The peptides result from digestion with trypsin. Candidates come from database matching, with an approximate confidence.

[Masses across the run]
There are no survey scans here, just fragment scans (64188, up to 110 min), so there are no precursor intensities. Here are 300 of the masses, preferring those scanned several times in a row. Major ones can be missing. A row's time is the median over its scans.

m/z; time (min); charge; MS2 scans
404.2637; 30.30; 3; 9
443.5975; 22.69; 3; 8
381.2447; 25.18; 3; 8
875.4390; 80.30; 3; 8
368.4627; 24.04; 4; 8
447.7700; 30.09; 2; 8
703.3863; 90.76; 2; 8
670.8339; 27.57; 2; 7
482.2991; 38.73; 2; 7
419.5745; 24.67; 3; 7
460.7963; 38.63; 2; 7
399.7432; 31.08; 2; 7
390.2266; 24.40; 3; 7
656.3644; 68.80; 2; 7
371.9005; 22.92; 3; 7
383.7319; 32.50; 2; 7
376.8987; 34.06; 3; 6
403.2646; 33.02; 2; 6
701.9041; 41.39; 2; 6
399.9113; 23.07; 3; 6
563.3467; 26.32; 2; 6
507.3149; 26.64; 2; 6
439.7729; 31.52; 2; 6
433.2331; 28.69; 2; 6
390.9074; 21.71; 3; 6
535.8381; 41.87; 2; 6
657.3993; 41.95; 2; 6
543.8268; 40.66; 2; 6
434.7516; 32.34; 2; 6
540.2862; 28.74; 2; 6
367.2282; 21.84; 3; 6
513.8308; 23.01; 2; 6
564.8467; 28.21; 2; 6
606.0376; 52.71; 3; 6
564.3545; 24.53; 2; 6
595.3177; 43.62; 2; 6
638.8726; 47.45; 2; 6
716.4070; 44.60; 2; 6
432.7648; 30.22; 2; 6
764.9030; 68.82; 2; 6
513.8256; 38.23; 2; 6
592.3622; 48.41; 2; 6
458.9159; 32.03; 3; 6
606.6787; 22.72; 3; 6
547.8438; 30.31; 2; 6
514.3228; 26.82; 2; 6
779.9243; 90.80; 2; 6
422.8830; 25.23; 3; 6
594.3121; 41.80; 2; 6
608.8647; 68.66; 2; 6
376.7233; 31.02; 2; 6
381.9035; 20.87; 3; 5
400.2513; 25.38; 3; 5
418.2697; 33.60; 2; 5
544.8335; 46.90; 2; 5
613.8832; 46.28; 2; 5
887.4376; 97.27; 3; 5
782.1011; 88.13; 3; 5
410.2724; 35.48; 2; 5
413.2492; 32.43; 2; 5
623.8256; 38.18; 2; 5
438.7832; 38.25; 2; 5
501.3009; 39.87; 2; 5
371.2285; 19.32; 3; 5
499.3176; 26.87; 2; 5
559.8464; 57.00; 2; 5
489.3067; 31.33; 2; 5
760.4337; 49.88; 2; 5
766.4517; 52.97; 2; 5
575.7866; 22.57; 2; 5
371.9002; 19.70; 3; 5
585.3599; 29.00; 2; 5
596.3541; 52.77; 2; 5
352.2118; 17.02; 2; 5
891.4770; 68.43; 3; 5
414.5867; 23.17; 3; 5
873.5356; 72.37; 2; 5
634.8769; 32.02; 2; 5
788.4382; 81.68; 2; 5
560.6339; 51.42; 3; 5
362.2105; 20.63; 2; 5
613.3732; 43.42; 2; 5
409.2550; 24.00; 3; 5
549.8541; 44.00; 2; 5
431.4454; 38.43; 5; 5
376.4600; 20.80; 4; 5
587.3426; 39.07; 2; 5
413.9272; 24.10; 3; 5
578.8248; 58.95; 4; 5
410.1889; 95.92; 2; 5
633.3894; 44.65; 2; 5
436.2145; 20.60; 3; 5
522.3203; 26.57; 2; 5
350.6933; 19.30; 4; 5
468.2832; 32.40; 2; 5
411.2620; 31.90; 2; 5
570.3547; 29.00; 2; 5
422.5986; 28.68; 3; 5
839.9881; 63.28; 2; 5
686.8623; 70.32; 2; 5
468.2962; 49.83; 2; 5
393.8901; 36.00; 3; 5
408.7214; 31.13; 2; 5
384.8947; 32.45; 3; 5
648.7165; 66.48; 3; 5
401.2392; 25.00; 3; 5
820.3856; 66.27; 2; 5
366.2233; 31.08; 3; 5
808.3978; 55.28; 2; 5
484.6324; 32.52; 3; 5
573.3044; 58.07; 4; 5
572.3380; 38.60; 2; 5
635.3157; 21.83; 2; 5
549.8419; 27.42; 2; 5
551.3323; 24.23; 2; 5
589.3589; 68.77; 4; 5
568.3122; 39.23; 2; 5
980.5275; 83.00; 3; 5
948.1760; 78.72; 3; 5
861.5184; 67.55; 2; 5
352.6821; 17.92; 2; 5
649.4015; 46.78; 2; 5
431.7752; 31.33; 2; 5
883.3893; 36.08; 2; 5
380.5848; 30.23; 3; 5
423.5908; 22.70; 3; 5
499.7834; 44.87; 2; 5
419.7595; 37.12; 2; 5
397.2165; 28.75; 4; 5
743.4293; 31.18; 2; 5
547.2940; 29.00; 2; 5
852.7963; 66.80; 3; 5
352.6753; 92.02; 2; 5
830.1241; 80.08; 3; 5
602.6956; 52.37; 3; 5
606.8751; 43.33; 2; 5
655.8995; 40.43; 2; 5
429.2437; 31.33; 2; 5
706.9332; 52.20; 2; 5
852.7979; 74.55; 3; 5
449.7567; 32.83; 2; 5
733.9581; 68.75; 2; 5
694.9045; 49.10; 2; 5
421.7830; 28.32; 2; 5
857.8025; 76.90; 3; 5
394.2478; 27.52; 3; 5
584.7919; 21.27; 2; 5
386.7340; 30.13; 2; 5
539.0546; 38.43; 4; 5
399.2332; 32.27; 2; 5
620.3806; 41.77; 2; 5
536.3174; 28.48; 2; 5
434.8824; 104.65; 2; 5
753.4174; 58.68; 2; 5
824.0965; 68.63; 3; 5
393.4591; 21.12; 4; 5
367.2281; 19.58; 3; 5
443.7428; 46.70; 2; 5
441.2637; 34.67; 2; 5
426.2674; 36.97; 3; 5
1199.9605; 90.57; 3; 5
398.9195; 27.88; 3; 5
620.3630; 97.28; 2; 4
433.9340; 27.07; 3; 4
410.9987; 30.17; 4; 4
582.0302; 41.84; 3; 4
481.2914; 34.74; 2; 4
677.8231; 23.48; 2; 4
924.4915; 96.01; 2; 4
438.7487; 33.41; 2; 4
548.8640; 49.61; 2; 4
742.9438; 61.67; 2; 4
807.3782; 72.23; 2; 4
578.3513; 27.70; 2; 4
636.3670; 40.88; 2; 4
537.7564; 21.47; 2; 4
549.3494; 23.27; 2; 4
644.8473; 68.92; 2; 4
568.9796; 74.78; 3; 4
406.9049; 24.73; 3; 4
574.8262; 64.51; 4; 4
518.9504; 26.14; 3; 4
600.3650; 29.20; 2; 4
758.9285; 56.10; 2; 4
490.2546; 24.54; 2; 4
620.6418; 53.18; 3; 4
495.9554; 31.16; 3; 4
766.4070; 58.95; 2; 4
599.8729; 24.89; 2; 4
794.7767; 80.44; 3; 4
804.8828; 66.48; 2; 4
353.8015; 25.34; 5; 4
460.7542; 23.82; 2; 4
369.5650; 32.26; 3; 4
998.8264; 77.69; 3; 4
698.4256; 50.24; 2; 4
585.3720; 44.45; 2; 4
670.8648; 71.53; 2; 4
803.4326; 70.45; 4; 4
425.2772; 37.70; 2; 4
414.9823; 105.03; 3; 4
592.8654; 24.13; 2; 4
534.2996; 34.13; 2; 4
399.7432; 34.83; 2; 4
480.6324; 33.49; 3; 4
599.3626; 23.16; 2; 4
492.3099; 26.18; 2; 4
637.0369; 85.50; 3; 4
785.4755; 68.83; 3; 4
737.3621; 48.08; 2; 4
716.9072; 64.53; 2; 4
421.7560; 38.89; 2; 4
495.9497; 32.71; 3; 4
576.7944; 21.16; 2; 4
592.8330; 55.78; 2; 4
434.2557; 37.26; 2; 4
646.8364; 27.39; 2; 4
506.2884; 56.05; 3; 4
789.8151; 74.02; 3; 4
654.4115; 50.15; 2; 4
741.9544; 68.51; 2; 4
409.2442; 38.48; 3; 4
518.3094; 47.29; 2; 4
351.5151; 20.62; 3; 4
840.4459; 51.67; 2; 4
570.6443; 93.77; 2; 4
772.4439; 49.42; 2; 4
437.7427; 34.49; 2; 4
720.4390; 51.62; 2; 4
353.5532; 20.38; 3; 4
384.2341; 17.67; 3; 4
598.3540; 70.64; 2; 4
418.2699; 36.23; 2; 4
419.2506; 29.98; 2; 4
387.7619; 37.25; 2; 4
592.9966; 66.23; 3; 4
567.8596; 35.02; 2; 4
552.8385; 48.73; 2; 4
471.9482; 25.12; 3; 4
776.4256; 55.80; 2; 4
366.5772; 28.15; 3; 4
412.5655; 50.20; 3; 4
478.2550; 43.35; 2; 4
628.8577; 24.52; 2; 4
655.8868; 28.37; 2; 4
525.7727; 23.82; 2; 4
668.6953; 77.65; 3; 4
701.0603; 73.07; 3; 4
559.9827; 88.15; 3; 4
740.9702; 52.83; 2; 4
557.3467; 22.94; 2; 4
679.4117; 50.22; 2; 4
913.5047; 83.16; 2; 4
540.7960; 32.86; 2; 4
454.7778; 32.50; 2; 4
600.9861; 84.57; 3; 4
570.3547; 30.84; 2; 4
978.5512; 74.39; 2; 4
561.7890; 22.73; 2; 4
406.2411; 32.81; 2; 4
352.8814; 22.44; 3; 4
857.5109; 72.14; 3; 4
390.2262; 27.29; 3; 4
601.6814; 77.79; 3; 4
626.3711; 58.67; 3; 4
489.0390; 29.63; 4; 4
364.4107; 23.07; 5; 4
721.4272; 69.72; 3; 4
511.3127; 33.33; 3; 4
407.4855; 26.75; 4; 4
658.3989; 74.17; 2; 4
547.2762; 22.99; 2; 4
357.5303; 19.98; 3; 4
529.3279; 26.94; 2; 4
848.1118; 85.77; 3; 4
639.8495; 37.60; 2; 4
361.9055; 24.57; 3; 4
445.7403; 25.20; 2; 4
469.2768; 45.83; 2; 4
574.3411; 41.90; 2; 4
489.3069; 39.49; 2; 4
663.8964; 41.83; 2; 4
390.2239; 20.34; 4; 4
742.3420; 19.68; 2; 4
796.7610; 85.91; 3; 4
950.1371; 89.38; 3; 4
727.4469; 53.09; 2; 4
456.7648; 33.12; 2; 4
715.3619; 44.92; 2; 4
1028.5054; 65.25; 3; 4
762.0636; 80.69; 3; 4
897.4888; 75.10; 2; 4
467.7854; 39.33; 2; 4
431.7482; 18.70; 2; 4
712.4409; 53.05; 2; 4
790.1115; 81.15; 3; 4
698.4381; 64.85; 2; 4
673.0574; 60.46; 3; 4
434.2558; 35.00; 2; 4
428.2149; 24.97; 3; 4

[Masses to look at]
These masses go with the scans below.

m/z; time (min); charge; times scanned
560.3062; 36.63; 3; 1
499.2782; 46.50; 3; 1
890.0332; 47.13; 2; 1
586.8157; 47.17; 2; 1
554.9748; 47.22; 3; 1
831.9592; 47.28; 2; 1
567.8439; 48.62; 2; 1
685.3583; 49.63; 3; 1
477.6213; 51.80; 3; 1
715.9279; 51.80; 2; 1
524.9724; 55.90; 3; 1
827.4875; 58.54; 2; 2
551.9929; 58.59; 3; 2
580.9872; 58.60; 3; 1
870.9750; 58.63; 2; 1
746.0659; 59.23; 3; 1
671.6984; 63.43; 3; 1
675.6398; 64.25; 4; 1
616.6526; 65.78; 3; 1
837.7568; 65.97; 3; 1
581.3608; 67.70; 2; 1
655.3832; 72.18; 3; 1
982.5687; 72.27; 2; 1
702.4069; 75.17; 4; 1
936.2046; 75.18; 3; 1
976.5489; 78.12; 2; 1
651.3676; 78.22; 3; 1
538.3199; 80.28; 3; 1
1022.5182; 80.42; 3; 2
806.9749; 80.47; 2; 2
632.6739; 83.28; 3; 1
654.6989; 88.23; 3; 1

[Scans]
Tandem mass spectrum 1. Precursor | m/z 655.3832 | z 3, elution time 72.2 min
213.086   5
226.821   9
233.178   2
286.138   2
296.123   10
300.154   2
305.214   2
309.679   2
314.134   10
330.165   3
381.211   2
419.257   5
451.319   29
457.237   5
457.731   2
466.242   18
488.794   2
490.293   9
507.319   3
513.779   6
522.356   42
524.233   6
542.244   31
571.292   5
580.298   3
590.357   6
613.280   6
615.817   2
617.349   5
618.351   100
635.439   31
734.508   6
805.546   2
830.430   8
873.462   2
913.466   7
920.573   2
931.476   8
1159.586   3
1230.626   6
Likeliest peptide: [TMTpro]-NAQPDTLDAVLAK[TMTpro]
How sure: 99%
Assignments: y1 451.319, y2 522.356, y3 635.439, y4 734.508, y5 805.546, y6 920.573, b1 419.257, b2 490.293, b3 618.351, b5 830.430, b6 931.476, b8 1159.586, b9 1230.626, b6-H2O 913.466, a3 590.357, int. PD 213.086, int. DAV 286.138, int. PDT-H2O 296.123, int. LDA 300.154, int. PDT 314.134, int. DTL 330.165, int. PDTLD 542.244, int. PDTLDA 613.280, tag ion 305.214

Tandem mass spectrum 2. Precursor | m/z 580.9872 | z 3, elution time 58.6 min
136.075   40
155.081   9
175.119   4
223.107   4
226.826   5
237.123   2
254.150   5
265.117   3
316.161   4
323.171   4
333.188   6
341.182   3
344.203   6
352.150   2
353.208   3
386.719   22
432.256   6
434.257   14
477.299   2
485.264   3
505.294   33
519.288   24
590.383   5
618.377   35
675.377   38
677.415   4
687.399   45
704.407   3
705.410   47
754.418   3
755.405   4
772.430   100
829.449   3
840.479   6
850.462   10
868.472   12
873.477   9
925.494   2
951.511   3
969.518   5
Likeliest peptide: [TMTpro]-EALSYTPGVSVGTR
How sure: 99%
Assignments: y1 175.119, y3 333.188, y4 432.256, y5 519.288, y7 675.377, y8 772.430, y8^2 386.719, y9 873.477, b1 434.257, b2 505.294, b3 618.377, b4 705.410, b5 868.472, b6 969.518, y3-NH3 316.161, y8-H2O 754.418, y8-NH3 755.405, b4-H2O 687.399, b5-H2O 850.462, b6-H2O 951.511, a2 477.299, a3 590.383, a4 677.415, a5 840.479, int. PG 155.081, int. YT-CO 237.123, int. PGV 254.150, int. YT 265.117, int. PGVS 341.182, int. SYT 352.150, imm(Y) 136.075

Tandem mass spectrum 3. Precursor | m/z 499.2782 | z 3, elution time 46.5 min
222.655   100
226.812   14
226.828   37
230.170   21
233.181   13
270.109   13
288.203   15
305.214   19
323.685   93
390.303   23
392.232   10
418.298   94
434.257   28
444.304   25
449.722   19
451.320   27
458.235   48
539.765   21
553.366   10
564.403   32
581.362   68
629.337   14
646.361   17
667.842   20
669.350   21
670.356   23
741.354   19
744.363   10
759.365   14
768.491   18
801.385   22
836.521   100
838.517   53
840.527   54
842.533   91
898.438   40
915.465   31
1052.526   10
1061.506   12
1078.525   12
Likeliest peptide: [TMTpro]-LYPGDSDIRR
How sure: 90%
Assignments: y3 444.304, y3^2 222.655, y5 646.361, y5^2 323.685, y8 915.465, y8^2 458.235, y9 1078.525, y9^2 539.765, b1 418.298, b2 581.362, b7 1052.526, y5-NH3 629.337, y6-NH3 744.363, y7-NH3 801.385, y8-NH3 898.438, y8-NH3^2 449.722, y9-NH3 1061.506, a1 390.303, a2 553.366, int. PGD 270.109, tag ion 305.214

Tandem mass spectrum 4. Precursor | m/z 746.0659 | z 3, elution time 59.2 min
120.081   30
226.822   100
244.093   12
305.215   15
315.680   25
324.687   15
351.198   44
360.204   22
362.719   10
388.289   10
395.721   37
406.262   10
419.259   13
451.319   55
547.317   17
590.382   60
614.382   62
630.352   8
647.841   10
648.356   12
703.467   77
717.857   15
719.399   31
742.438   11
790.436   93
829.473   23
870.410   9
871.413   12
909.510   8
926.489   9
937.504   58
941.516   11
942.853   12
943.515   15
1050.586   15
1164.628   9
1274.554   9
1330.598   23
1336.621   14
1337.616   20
Likeliest peptide: [TMTpro]-NQTAAFINENSQYK[TMTpro]
How sure: 99%
Assignments: y1 451.319, y2 614.382, y3 742.438, y4 829.473, y5 943.515, b1 419.259, b2 547.317, b3 648.356, b4 719.399, b5 790.436, b6 937.504, b7 1050.586, b8 1164.628, y5-NH3 926.489, b3-H2O 630.352, a6 909.510, int. NE 244.093, imm(F) 120.081, tag ion 305.215

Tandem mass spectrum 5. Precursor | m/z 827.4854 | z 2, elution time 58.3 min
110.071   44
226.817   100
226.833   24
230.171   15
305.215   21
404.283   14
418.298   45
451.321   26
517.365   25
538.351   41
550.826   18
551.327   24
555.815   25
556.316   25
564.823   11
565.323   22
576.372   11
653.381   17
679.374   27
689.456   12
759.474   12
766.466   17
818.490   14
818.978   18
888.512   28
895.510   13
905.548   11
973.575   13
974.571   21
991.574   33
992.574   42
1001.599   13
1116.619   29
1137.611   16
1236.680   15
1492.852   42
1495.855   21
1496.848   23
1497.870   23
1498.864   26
Likeliest peptide: [TMTpro]-LVNQEIDSK[TMTpro]
How sure: 99%
Assignments: y1 451.321, y2 538.351, y3 653.381, y4 766.466, y5 895.510, y7 1137.611, y8 1236.680, b1 418.298, b2 517.365, b4 759.474, b5 888.512, b6 1001.599, b7 1116.619, parent-H2O^2 818.490, parent-NH3^2 818.978, tag ion 305.215

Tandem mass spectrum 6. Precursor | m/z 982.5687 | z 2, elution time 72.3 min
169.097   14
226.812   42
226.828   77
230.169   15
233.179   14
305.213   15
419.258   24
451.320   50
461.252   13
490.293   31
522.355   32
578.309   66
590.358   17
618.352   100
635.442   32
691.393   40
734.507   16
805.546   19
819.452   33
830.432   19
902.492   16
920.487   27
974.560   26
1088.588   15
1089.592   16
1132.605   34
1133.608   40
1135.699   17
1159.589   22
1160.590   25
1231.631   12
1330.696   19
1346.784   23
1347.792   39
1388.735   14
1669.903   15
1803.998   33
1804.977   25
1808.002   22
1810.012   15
Same neutral mass as scan 1, at another charge and at about the same time. Recurring here: that scan's b3, b5, b8, y1, y2, y3, y4 and y5.
Likeliest peptide: [TMTpro]-NAQPDTLDAVLAK[TMTpro]
How sure: 99%
Assignments: y1 451.320, y2 522.355, y3 635.442, y4 734.507, y5 805.546, y10 1346.784, b1 419.258, b2 490.293, b3 618.352, b5 830.432, b8 1159.589, a3 590.358, tag ion 305.213, b8 13C 1160.590

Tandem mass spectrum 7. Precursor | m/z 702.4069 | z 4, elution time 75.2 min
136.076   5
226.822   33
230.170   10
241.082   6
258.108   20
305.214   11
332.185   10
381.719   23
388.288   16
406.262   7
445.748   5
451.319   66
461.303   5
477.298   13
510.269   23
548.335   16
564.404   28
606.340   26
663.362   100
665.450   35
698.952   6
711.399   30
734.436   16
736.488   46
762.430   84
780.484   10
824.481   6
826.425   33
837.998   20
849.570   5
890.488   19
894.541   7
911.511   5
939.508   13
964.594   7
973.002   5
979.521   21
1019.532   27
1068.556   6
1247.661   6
Likeliest peptide: [TMTpro]-TAEGVQEIDYK[TMTpro]DIATLK[TMTpro]
How sure: 99%
Assignments: y1 451.319, y2 564.404, y3 665.450, y4 736.488, y5 849.570, y6 964.594, y7^2 698.952, y8^2 780.484, y9^2 837.998, y10^2 894.541, b1 406.262, b2 477.298, b3 606.340, b4 663.362, b5 762.430, b6 890.488, b7 1019.532, b12^2 979.521, a5 734.436, int. QE 258.108, int. K[TMTpro]D 548.335, int. DYK[TMTpro] 711.399, int. IDYK[TMTpro] 824.481, int. DYK[TMTpro]D 826.425, imm(Y) 136.076, tag ion 305.214

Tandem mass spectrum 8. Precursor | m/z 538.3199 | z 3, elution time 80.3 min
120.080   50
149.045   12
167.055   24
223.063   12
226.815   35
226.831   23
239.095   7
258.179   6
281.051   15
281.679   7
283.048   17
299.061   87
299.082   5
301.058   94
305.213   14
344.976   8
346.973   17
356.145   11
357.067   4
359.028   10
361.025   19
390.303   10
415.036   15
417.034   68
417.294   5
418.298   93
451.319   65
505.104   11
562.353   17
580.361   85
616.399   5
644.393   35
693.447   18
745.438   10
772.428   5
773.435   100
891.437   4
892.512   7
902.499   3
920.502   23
Likeliest peptide: [TMTpro]-LPEEFLEK[TMTpro]
How sure: 99%
Assignments: y1 451.319, y2 580.361, y3 693.447, b1 418.298, b3 644.393, b4 773.435, b5 920.502, y2-H2O 562.353, y2-H2O^2 281.679, b5-H2O 902.499, a1 390.303, a3 616.399, a4 745.438, a5 892.512, int. PEE 356.145, imm(F) 120.080, tag ion 305.213

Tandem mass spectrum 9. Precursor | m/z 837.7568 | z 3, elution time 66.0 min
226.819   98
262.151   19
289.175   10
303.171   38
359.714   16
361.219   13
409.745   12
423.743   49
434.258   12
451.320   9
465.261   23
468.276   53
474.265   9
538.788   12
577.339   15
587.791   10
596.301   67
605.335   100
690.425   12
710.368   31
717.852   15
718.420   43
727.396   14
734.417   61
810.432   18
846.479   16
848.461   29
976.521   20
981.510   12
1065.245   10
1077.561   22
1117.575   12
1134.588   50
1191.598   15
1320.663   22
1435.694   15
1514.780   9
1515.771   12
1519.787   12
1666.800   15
Likeliest peptide: [TMTpro]-YHIQTEDWGTQNPYLVSR
How sure: 99%
Assignments: y2 262.151, y3 361.219, y6 734.417, y7 848.461, y8 976.521, y9 1077.561, y10 1134.588, y11 1320.663, y12 1435.694, b1 468.276, b2 605.335, b2^2 303.171, b3 718.420, b3^2 359.714, b4 846.479, b4^2 423.743, b5^2 474.265, b6^2 538.788, b7 1191.598, b7^2 596.301, b9^2 717.852, b5-H2O^2 465.261, b7-NH3^2 587.791, a2 577.339, a3 690.425

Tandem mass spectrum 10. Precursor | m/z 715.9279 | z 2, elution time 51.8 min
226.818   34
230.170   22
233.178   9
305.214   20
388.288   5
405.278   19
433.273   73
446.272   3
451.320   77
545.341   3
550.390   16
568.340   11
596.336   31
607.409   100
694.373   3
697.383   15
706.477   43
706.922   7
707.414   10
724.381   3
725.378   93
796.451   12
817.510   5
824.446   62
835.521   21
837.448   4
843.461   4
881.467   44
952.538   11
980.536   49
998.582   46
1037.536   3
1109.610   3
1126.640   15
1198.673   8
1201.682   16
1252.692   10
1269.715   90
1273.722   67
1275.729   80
Likeliest peptide: [TMTpro]-QYEVGVK[TMTpro]
How sure: 99%
Assignments: y1 451.320, y2 550.390, y3 607.409, y4 706.477, y5 835.521, y6 998.582, b1 433.273, b2 596.336, b3 725.378, b4 824.446, b5 881.467, b6 980.536, y5-H2O 817.510, a1 405.278, a2 568.340, a3 697.383, a4 796.451, a6 952.538, parent-H2O^2 706.922, parent-NH3^2 707.414, tag ion 305.214

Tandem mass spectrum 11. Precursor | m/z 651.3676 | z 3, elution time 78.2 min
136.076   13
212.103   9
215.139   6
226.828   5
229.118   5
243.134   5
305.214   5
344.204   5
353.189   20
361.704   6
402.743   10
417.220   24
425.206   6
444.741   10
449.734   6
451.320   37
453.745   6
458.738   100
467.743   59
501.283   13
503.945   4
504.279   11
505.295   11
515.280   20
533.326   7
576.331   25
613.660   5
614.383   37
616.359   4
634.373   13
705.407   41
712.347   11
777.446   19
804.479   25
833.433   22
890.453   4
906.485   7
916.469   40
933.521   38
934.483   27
Likeliest peptide: [TMTpro]-IDTAVELEYYK[TMTpro]
How sure: 99%
Assignments: y1 451.320, y2 614.383, y3 777.446, y4 906.485, y4^2 453.745, b2 533.326, b3 634.373, b4 705.407, b5 804.479, b6 933.521, y4-H2O^2 444.741, y5-H2O^2 501.283, b3-H2O 616.359, imm(Y) 136.076, tag ion 305.214

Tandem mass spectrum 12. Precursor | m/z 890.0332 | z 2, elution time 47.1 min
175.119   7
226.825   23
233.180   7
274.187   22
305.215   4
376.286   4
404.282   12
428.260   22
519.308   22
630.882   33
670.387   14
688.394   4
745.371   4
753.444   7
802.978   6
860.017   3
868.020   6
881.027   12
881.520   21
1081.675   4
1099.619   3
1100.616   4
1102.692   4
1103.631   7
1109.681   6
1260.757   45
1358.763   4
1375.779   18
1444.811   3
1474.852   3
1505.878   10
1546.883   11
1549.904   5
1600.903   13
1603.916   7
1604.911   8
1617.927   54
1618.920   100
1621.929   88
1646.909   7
Likeliest peptide: [TMTpro]-VDGTK[TMTpro]PVAEVR
How sure: 99%
Assignments: y1 175.119, y2 274.187, y6 670.387, y7 1102.692, y9 1260.757, y9^2 630.882, y10 1375.779, y10^2 688.394, b1 404.282, b2 519.308, b5 1109.681, b9 1505.878, b9^2 753.444, b10^2 802.978, y10-NH3 1358.763, a1 376.286, parent-H2O^2 881.027, parent-NH3^2 881.520, tag ion 305.215

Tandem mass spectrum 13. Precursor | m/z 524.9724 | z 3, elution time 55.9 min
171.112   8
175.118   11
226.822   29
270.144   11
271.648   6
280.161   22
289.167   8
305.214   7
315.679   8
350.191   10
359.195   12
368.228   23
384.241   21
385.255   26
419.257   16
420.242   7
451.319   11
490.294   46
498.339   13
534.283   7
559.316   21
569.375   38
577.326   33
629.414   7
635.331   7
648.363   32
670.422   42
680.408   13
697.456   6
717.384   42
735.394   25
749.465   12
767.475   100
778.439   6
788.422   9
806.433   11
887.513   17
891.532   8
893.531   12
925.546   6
Likeliest peptide: [TMTpro]-NASASAPTALPLR
How sure: 99%
Assignments: y1 175.118, y3 385.255, y4 498.339, y5 569.375, y6 670.422, y7 767.475, y7^2 384.241, y9 925.546, b1 419.257, b2 490.294, b3 577.326, b4 648.363, b5 735.394, b6 806.433, y3-NH3 368.228, y7-H2O 749.465, b3-H2O 559.316, b5-H2O 717.384, b6-H2O 788.422, a6 778.439, int. APT 270.144, tag ion 305.214

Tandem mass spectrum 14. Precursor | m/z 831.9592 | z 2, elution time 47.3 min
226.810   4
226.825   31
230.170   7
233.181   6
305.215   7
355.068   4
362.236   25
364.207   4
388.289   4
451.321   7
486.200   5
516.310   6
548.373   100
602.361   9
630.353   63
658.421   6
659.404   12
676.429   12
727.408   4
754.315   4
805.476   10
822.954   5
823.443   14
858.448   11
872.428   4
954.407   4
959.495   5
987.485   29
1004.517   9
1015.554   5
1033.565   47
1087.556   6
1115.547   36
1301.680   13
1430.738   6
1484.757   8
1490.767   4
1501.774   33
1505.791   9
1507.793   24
Likeliest peptide: [TMTpro]-GPGNPMEQPK[TMTpro]
How sure: 99%
Assignments: y1 451.321, y2 548.373, y3 676.429, y4 805.476, y6 1033.565, y9 1301.680, b1 362.236, b3 516.310, b4 630.353, b5 727.408, b6 858.448, b7 987.485, b8 1115.547, y3-H2O 658.421, y3-NH3 659.404, y6-H2O 1015.554, a4 602.361, a7 959.495, a8 1087.556, parent-H2O^2 822.954, parent-NH3^2 823.443, int. PMEQ 486.200, tag ion 305.215

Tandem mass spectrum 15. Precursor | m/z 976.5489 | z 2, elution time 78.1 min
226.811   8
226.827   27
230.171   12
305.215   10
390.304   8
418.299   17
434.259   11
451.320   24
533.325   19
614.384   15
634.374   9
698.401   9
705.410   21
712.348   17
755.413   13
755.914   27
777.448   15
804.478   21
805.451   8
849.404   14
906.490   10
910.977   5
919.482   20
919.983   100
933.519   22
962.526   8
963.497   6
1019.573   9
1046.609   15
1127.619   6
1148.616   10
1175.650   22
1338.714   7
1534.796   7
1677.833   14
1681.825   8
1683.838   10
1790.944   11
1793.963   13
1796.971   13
The same neutral mass as scan 11, at another charge and at about the same time. The peaks in common include that scan's b3, b4, b5, b6, y1, y2, y3 and y4.
Likeliest peptide: [TMTpro]-IDTAVELEYYK[TMTpro]
How sure: 99%
Assignments: y1 451.320, y2 614.384, y3 777.448, y4 906.490, y5 1019.573, y6 1148.616, y10 1534.796, b1 418.299, b2 533.325, b3 634.374, b4 705.410, b5 804.478, b6 933.519, b7 1046.609, b8 1175.650, b9 1338.714, a1 390.304, tag ion 305.215

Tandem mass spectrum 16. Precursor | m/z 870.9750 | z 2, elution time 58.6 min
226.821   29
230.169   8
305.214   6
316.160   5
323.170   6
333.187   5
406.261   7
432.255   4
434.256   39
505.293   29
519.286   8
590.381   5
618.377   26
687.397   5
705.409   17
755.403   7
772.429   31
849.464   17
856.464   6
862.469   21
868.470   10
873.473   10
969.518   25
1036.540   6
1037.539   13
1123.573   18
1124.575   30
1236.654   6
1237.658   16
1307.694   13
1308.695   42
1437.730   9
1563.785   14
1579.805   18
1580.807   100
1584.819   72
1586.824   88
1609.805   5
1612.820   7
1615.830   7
The same neutral mass as scan 2, in a different charge state and at about the same time. Shared peaks include scan 2's b4, b5, b6, y3, y4, y5, y8 and y9.
Likeliest peptide: [TMTpro]-EALSYTPGVSVGTR
How sure: 99%
Assignments: y3 333.187, y4 432.255, y5 519.286, y8 772.429, y9 873.473, y10 1036.540, y11 1123.573, y12 1236.654, y13 1307.694, b1 434.256, b2 505.293, b3 618.377, b4 705.409, b5 868.470, b6 969.518, y3-NH3 316.160, y8-NH3 755.403, b4-H2O 687.397, a1 406.261, a3 590.381, parent-NH3^2 862.469, tag ion 305.214

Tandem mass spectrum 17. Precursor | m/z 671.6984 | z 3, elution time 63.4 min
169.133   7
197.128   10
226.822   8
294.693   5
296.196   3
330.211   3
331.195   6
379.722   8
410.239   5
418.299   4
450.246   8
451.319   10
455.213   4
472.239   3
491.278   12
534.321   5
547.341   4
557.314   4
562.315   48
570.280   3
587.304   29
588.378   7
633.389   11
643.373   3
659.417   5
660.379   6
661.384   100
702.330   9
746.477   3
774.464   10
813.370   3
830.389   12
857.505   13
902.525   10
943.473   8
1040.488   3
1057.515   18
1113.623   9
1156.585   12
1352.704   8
Likeliest peptide: [TMTpro]-GEAVPVVNLQDHGFAR
How sure: 99%
Assignments: y4 450.246, y5 587.304, y6 702.330, y7 830.389, y8 943.473, y8^2 472.239, y9 1057.515, y10 1156.585, y12 1352.704, b2 491.278, b3 562.315, b4 661.384, b6 857.505, y5-NH3 570.280, y7-NH3 813.370, y9-NH3 1040.488, b4-H2O 643.373, a3 534.321, a4 633.389, int. VP-CO 169.133, int. VP 197.128, int. VPV 296.196, int. PVVN 410.239

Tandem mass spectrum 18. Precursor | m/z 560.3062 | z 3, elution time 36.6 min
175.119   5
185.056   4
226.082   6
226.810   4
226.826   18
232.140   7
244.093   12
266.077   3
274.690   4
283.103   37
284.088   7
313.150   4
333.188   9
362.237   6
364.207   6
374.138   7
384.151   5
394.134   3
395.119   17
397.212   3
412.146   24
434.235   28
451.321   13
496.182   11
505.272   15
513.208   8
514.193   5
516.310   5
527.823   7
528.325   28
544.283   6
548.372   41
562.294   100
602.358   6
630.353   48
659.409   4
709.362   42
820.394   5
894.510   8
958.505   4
Relative to scan 14, the neutral mass is about 15.99 Da heavier. Recurring here: that scan's b1, b3, b4, y1 and y2.
Likeliest peptide: [TMTpro]-GPGNPM[Oxidation]EQPK[TMTpro]
How sure: 99%
Assignments: y1 451.321, y2 548.372, y2^2 274.690, b1 362.237, b3 516.310, b4 630.353, y3-NH3 659.409, a4 602.358, int. PM[Oxidation]E 374.138

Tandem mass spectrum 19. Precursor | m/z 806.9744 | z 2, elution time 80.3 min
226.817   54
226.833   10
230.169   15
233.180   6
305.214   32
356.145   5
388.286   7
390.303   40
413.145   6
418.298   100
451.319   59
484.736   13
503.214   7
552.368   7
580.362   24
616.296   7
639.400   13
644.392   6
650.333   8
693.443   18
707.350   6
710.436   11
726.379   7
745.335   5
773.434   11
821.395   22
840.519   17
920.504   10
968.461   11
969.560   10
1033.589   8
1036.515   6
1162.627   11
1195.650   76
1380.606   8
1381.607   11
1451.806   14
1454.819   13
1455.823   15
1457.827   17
The same neutral mass as scan 8, in a different charge state and at about the same time. Shared peaks include that scan's b1, b3, b4, b5, y1, y2 and y3.
Likeliest peptide: [TMTpro]-LPEEFLEK[TMTpro]
How sure: 99%
Assignments: y1 451.319, y2 580.362, y3 693.443, y4 840.519, y5 969.560, y7 1195.650, b1 418.298, b3 644.392, b4 773.434, b5 920.504, b6 1033.589, b7 1162.627, a1 390.303, int. PEE 356.145, int. PEEF 503.214, int. PEEFL 616.296, int. PEEFLE 745.335, tag ion 305.214

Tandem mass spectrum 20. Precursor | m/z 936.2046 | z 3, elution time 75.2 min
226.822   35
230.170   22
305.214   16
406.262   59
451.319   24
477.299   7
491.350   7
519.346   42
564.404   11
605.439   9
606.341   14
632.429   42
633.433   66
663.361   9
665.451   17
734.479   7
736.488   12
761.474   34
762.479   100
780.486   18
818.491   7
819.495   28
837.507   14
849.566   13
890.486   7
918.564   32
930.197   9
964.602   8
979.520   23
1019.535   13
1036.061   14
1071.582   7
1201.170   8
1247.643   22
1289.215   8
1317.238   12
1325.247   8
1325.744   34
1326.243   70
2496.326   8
The same neutral mass as scan 7, in a different charge state and at about the same time. The peaks in common include that scan's b12^2, y1, y2, y3, y4, y5, y6 and y8^2.
Likeliest peptide: [TMTpro]-TAEGVQEIDYK[TMTpro]DIATLK[TMTpro]
How sure: 99%
Assignments: y1 451.319, y2 564.404, y3 665.451, y4 736.488, y5 849.566, y6 964.602, y8^2 780.486, y16^2 1201.170, b1 406.262, b2 477.299, b3 606.341, b4 663.361, b6 890.486, b7 1019.535, b9 1247.643, b12^2 979.520, b13^2 1036.061, b14^2 1071.582, parent-H2O^3 930.197, tag ion 305.214

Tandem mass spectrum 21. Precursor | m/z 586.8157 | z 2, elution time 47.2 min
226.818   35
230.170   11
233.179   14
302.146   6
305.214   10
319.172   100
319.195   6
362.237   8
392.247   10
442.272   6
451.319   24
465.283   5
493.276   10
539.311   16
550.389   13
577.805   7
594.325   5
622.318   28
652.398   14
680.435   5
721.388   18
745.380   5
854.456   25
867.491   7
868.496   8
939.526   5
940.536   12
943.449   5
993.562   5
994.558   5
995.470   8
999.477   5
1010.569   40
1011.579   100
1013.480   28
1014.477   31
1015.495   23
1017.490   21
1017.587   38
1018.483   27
Likeliest peptide: [TMTpro]-SFISDGSR
How sure: 95%
Assignments: y3 319.172, b1 392.247, b2 539.311, b3 652.398, b5 854.456, y3-NH3 302.146, parent-H2O^2 577.805, tag ion 305.214

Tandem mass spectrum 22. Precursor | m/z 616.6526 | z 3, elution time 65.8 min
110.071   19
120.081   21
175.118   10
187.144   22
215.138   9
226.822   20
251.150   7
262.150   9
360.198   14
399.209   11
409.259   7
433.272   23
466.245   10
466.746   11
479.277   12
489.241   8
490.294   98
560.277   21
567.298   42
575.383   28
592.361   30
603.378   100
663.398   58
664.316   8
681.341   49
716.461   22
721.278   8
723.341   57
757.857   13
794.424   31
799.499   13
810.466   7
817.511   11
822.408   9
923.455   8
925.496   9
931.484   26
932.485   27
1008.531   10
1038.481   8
Likeliest peptide: [TMTpro]-SSLAFDTVYAEGQR
How sure: 99%
Assignments: y1 175.118, y3 360.198, y4 489.241, y5 560.277, y6 723.341, y7 822.408, y8 923.455, y9 1038.481, b2 479.277, b3 592.361, b4 663.398, b5 810.466, b6 925.496, b7-H2O 1008.531, imm(F) 120.081
Likely also present: [TMTpro]-QGLITLQDDELHINPAHSR, charge 4, m/z 616.08; its peaks: y2 262.150, y3 399.209, b2 490.294, y5 567.298, b3 603.378, y6 681.341, b4 716.461, y7 794.424, b5 817.511, y8 931.484

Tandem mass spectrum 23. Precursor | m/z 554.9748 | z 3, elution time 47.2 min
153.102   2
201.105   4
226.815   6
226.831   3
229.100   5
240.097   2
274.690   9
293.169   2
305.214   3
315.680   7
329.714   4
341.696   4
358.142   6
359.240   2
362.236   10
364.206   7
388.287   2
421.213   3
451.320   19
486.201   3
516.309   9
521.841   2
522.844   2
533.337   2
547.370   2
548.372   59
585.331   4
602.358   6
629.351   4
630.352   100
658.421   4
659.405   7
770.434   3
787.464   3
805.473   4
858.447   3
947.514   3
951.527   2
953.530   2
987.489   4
The same neutral mass as scan 14, in a different charge state and at about the same time. Shared peaks include scan 14's b1, b3, b4, b6, b7, y1, y2 and y4.
Likeliest peptide: [TMTpro]-GPGNPMEQPK[TMTpro]
How sure: 99%
Assignments: y1 451.320, y2 548.372, y2^2 274.690, y4 805.473, b1 362.236, b3 516.309, b4 630.352, b6 858.447, b7 987.489, y3-H2O 658.421, y3-NH3 659.405, y4-H2O 787.464, a4 602.358, int. PM-CO 201.105, int. PM 229.100, int. PME 358.142, int. PMEQ 486.201, tag ion 305.214

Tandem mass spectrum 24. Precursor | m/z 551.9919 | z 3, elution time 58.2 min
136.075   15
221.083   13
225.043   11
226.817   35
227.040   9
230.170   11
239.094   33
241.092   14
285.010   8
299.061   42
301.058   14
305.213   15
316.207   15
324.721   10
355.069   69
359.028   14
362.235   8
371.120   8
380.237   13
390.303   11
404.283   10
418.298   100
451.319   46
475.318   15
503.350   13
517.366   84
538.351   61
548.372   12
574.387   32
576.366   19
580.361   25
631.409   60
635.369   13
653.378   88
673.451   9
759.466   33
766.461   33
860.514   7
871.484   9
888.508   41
Same neutral mass as scan 5, in a different charge state and at about the same time. The peaks in common include that scan's b1, b2, b4, b5, y1, y2, y3 and y4.
Likeliest peptide: [TMTpro]-LVNQEIDSK[TMTpro]
How sure: 99%
Assignments: y1 451.319, y2 538.351, y3 653.378, y4 766.461, b1 418.298, b2 517.366, b3 631.409, b4 759.466, b5 888.508, y3-H2O 635.369, b5-NH3 871.484, a1 390.303, a5 860.514, tag ion 305.213

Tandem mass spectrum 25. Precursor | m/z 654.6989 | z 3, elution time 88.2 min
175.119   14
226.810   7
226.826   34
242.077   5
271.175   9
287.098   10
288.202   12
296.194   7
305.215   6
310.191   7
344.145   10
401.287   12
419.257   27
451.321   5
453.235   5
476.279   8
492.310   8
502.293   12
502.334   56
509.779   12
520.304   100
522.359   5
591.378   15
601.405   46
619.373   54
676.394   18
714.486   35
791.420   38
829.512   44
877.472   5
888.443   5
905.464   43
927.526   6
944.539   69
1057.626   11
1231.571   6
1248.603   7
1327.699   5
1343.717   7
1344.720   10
Likeliest peptide: [TMTpro]-NTVGDNLDDLVTILR
How sure: 99%
Assignments: y1 175.119, y2 288.202, y3 401.287, y4 502.334, y5 601.405, y6 714.486, y7 829.512, y8 944.539, y9 1057.626, y12 1343.717, b1 419.257, b2 520.304, b3 619.373, b4 676.394, b5 791.420, b6 905.464, b9 1248.603, y2-NH3 271.175, b2-H2O 502.293, b6-NH3 888.443, b9-NH3 1231.571, a2 492.310, a3 591.378, a6 877.472, int. GDN 287.098, int. LDD 344.145, tag ion 305.215, y12 13C 1344.720

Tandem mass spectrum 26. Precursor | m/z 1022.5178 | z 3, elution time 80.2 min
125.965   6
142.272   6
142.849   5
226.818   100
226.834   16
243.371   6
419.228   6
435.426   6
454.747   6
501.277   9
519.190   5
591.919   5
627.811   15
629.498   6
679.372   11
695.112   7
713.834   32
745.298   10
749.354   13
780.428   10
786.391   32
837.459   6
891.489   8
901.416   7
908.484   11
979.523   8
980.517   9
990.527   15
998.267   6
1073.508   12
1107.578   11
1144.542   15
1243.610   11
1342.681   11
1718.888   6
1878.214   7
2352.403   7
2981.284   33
Likeliest peptide: [TMTpro]-NM[Oxidation]ITGAAQM[Oxidation]DGAILVVAATDGPMPQTR
How sure: 99%
Assignments: y4 501.277, y7 786.391, y8 901.416, y10 1073.508, y11 1144.542, y12 1243.610, y13 1342.681, b3 679.372, b4 780.428, b5 837.459, b6 908.484, b7 979.523, b8 1107.578

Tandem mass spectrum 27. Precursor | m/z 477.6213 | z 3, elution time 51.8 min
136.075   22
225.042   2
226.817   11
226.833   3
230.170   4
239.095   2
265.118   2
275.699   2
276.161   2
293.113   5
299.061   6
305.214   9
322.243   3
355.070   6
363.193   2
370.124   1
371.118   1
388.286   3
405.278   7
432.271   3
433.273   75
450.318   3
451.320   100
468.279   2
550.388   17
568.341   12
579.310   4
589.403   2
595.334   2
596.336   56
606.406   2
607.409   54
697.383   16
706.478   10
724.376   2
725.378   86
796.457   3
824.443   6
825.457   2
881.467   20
Same neutral mass as scan 10, in a different charge state and at about the same time. Recurring here: that scan's b2, b3, b4, b5, y1, y2, y3 and y4.
Likeliest peptide: [TMTpro]-QYEVGVK[TMTpro]
How sure: 99%
Assignments: y1 451.320, y2 550.388, y2^2 275.699, y3 607.409, y4 706.478, b1 433.273, b2 596.336, b3 725.378, b4 824.443, b5 881.467, y3-H2O 589.403, b2-NH3 579.310, a1 405.278, a2 568.341, a3 697.383, a4 796.457, int. YE-CO 265.118, int. YE 293.113, imm(Y) 136.075, tag ion 305.214

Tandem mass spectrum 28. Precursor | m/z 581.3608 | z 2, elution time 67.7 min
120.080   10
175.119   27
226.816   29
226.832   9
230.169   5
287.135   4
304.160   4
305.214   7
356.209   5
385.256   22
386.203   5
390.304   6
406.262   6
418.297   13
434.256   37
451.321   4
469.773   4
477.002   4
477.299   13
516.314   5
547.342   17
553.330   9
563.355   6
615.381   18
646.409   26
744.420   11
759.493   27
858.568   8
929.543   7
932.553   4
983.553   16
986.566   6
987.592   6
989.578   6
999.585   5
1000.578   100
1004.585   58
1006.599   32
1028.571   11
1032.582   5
Likeliest peptide: [TMTpro]-IEVLVER
How sure: 99%
Assignments: y1 175.119, y2 304.160, y4 516.314, y5 615.381, y6 744.420, b1 418.297, b2 547.342, b3 646.409, b4 759.493, b5 858.568, y2-NH3 287.135, y3-NH3 386.203, a1 390.304, tag ion 305.214

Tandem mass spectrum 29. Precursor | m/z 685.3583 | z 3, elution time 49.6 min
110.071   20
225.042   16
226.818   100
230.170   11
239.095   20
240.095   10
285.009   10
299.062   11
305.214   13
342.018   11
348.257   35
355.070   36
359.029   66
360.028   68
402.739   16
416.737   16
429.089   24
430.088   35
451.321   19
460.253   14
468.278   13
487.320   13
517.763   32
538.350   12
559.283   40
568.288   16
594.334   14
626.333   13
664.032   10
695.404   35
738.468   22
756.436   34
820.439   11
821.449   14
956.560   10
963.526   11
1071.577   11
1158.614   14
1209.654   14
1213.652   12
Likeliest peptide: [TMTpro]-YIGGHSDTVGGM[Oxidation]VVVSR
How sure: 90%
Assignments: y8 820.439, b1 468.278, b4 695.404, b5^2 416.737, b6^2 460.253, b7^2 517.763, b8^2 568.288, y8-CH4SO 756.436, y11-CH4SO 1071.577, y12-CH4SO 1158.614, b8-H2O^2 559.283, parent-CH4SO^3 664.032, imm(H) 110.071, tag ion 305.214

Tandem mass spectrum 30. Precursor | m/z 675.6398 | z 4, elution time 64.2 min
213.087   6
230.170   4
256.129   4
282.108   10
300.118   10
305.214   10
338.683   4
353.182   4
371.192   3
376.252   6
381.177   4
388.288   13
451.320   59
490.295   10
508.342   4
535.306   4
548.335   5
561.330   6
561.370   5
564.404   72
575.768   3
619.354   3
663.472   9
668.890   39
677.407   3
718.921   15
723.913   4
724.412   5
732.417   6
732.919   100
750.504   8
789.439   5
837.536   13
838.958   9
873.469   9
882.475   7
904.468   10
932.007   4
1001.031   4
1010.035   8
Likeliest peptide: [TMTpro]-ANADLDK[TMTpro]QPDSVSSVLK[TMTpro]
How sure: 99%
Assignments: y1 451.320, y2 564.404, y3 663.472, y4 750.504, y5 837.536, b1 376.252, b2 490.295, b3 561.330, b5 789.439, b6 904.468, b7^2 668.890, b8^2 732.919, b10^2 838.958, b11^2 882.475, b12^2 932.007, b8-H2O^2 723.913, b8-NH3^2 724.412, b11-H2O^2 873.469, b14-H2O^2 1010.035, int. PD 213.087, int. PDS-H2O 282.108, int. PDS 300.118, int. DK[TMTpro] 548.335, int. K[TMTpro]Q 561.370, tag ion 305.214

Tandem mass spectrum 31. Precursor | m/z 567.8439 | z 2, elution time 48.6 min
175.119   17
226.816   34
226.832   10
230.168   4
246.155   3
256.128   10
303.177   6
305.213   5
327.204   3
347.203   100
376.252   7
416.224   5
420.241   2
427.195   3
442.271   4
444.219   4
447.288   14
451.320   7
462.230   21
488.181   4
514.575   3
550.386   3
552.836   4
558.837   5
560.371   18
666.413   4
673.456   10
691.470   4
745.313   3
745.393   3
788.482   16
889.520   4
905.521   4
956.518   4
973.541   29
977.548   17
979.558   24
Likeliest peptide: [TMTpro]-AAILN[Deamidated]TAR
How sure: 99%
Assignments: y1 175.119, y2 246.155, y3 347.203, y4 462.230, b1 376.252, b2 447.288, b3 560.371, b4 673.456, b5 788.482, y4-H2O 444.219, parent-H2O^2 558.837, tag ion 305.213

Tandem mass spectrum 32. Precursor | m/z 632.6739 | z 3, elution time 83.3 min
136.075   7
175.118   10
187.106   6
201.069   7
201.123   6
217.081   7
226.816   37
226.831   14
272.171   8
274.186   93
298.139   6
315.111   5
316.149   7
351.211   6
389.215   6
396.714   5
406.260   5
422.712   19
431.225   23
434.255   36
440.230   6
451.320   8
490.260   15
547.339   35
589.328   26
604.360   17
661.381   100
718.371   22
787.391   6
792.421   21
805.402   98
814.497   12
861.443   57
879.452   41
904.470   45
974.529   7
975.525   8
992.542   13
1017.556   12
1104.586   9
Likeliest peptide: [TMTpro]-ELNMSLVSEVTDVR
How sure: 99%
Assignments: y1 175.118, y2 274.186, y3 389.215, y4 490.260, y5 589.328, y6 718.371, y7 805.402, y8 904.470, y9 1017.556, y10 1104.586, b1 434.255, b2 547.339, b3 661.381, b4 792.421, b5 879.452, b6 992.542, y7-H2O 787.391, b5-H2O 861.443, b6-H2O 974.529, a1 406.260, int. VS 187.106, int. SL 201.123, int. SE 217.081, int. VSE-H2O 298.139, int. VSE 316.149, b6-H2O 13C 975.525

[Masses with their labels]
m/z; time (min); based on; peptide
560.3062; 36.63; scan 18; [TMTpro]-GPGNPM[Oxidation]EQPK[TMTpro]
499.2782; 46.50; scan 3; [TMTpro]-LYPGDSDIRR
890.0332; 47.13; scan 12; [TMTpro]-VDGTK[TMTpro]PVAEVR
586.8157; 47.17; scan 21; [TMTpro]-SFISDGSR
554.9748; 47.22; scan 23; [TMTpro]-GPGNPMEQPK[TMTpro]
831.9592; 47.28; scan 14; [TMTpro]-GPGNPMEQPK[TMTpro]
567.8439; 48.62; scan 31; [TMTpro]-AAILN[Deamidated]TAR
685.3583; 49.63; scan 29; [TMTpro]-YIGGHSDTVGGM[Oxidation]VVVSR
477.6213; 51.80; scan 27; [TMTpro]-QYEVGVK[TMTpro]
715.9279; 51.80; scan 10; [TMTpro]-QYEVGVK[TMTpro]
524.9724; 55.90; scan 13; [TMTpro]-NASASAPTALPLR
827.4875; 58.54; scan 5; [TMTpro]-LVNQEIDSK[TMTpro]
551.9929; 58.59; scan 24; [TMTpro]-LVNQEIDSK[TMTpro]
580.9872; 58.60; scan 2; [TMTpro]-EALSYTPGVSVGTR
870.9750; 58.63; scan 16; [TMTpro]-EALSYTPGVSVGTR
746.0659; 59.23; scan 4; [TMTpro]-NQTAAFINENSQYK[TMTpro]
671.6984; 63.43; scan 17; [TMTpro]-GEAVPVVNLQDHGFAR
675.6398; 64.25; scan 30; [TMTpro]-ANADLDK[TMTpro]QPDSVSSVLK[TMTpro]
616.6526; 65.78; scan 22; [TMTpro]-SSLAFDTVYAEGQR
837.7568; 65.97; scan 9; [TMTpro]-YHIQTEDWGTQNPYLVSR
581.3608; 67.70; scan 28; [TMTpro]-IEVLVER
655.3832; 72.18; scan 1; [TMTpro]-NAQPDTLDAVLAK[TMTpro]
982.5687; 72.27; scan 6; [TMTpro]-NAQPDTLDAVLAK[TMTpro]
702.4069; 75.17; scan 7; [TMTpro]-TAEGVQEIDYK[TMTpro]DIATLK[TMTpro]
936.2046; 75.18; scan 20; [TMTpro]-TAEGVQEIDYK[TMTpro]DIATLK[TMTpro]
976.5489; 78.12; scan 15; [TMTpro]-IDTAVELEYYK[TMTpro]
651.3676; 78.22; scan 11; [TMTpro]-IDTAVELEYYK[TMTpro]
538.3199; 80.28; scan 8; [TMTpro]-LPEEFLEK[TMTpro]
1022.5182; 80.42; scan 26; [TMTpro]-NM[Oxidation]ITGAAQM[Oxidation]DGAILVVAATDGPMPQTR
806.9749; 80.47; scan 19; [TMTpro]-LPEEFLEK[TMTpro]
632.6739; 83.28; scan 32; [TMTpro]-ELNMSLVSEVTDVR
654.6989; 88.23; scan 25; [TMTpro]-NTVGDNLDDLVTILR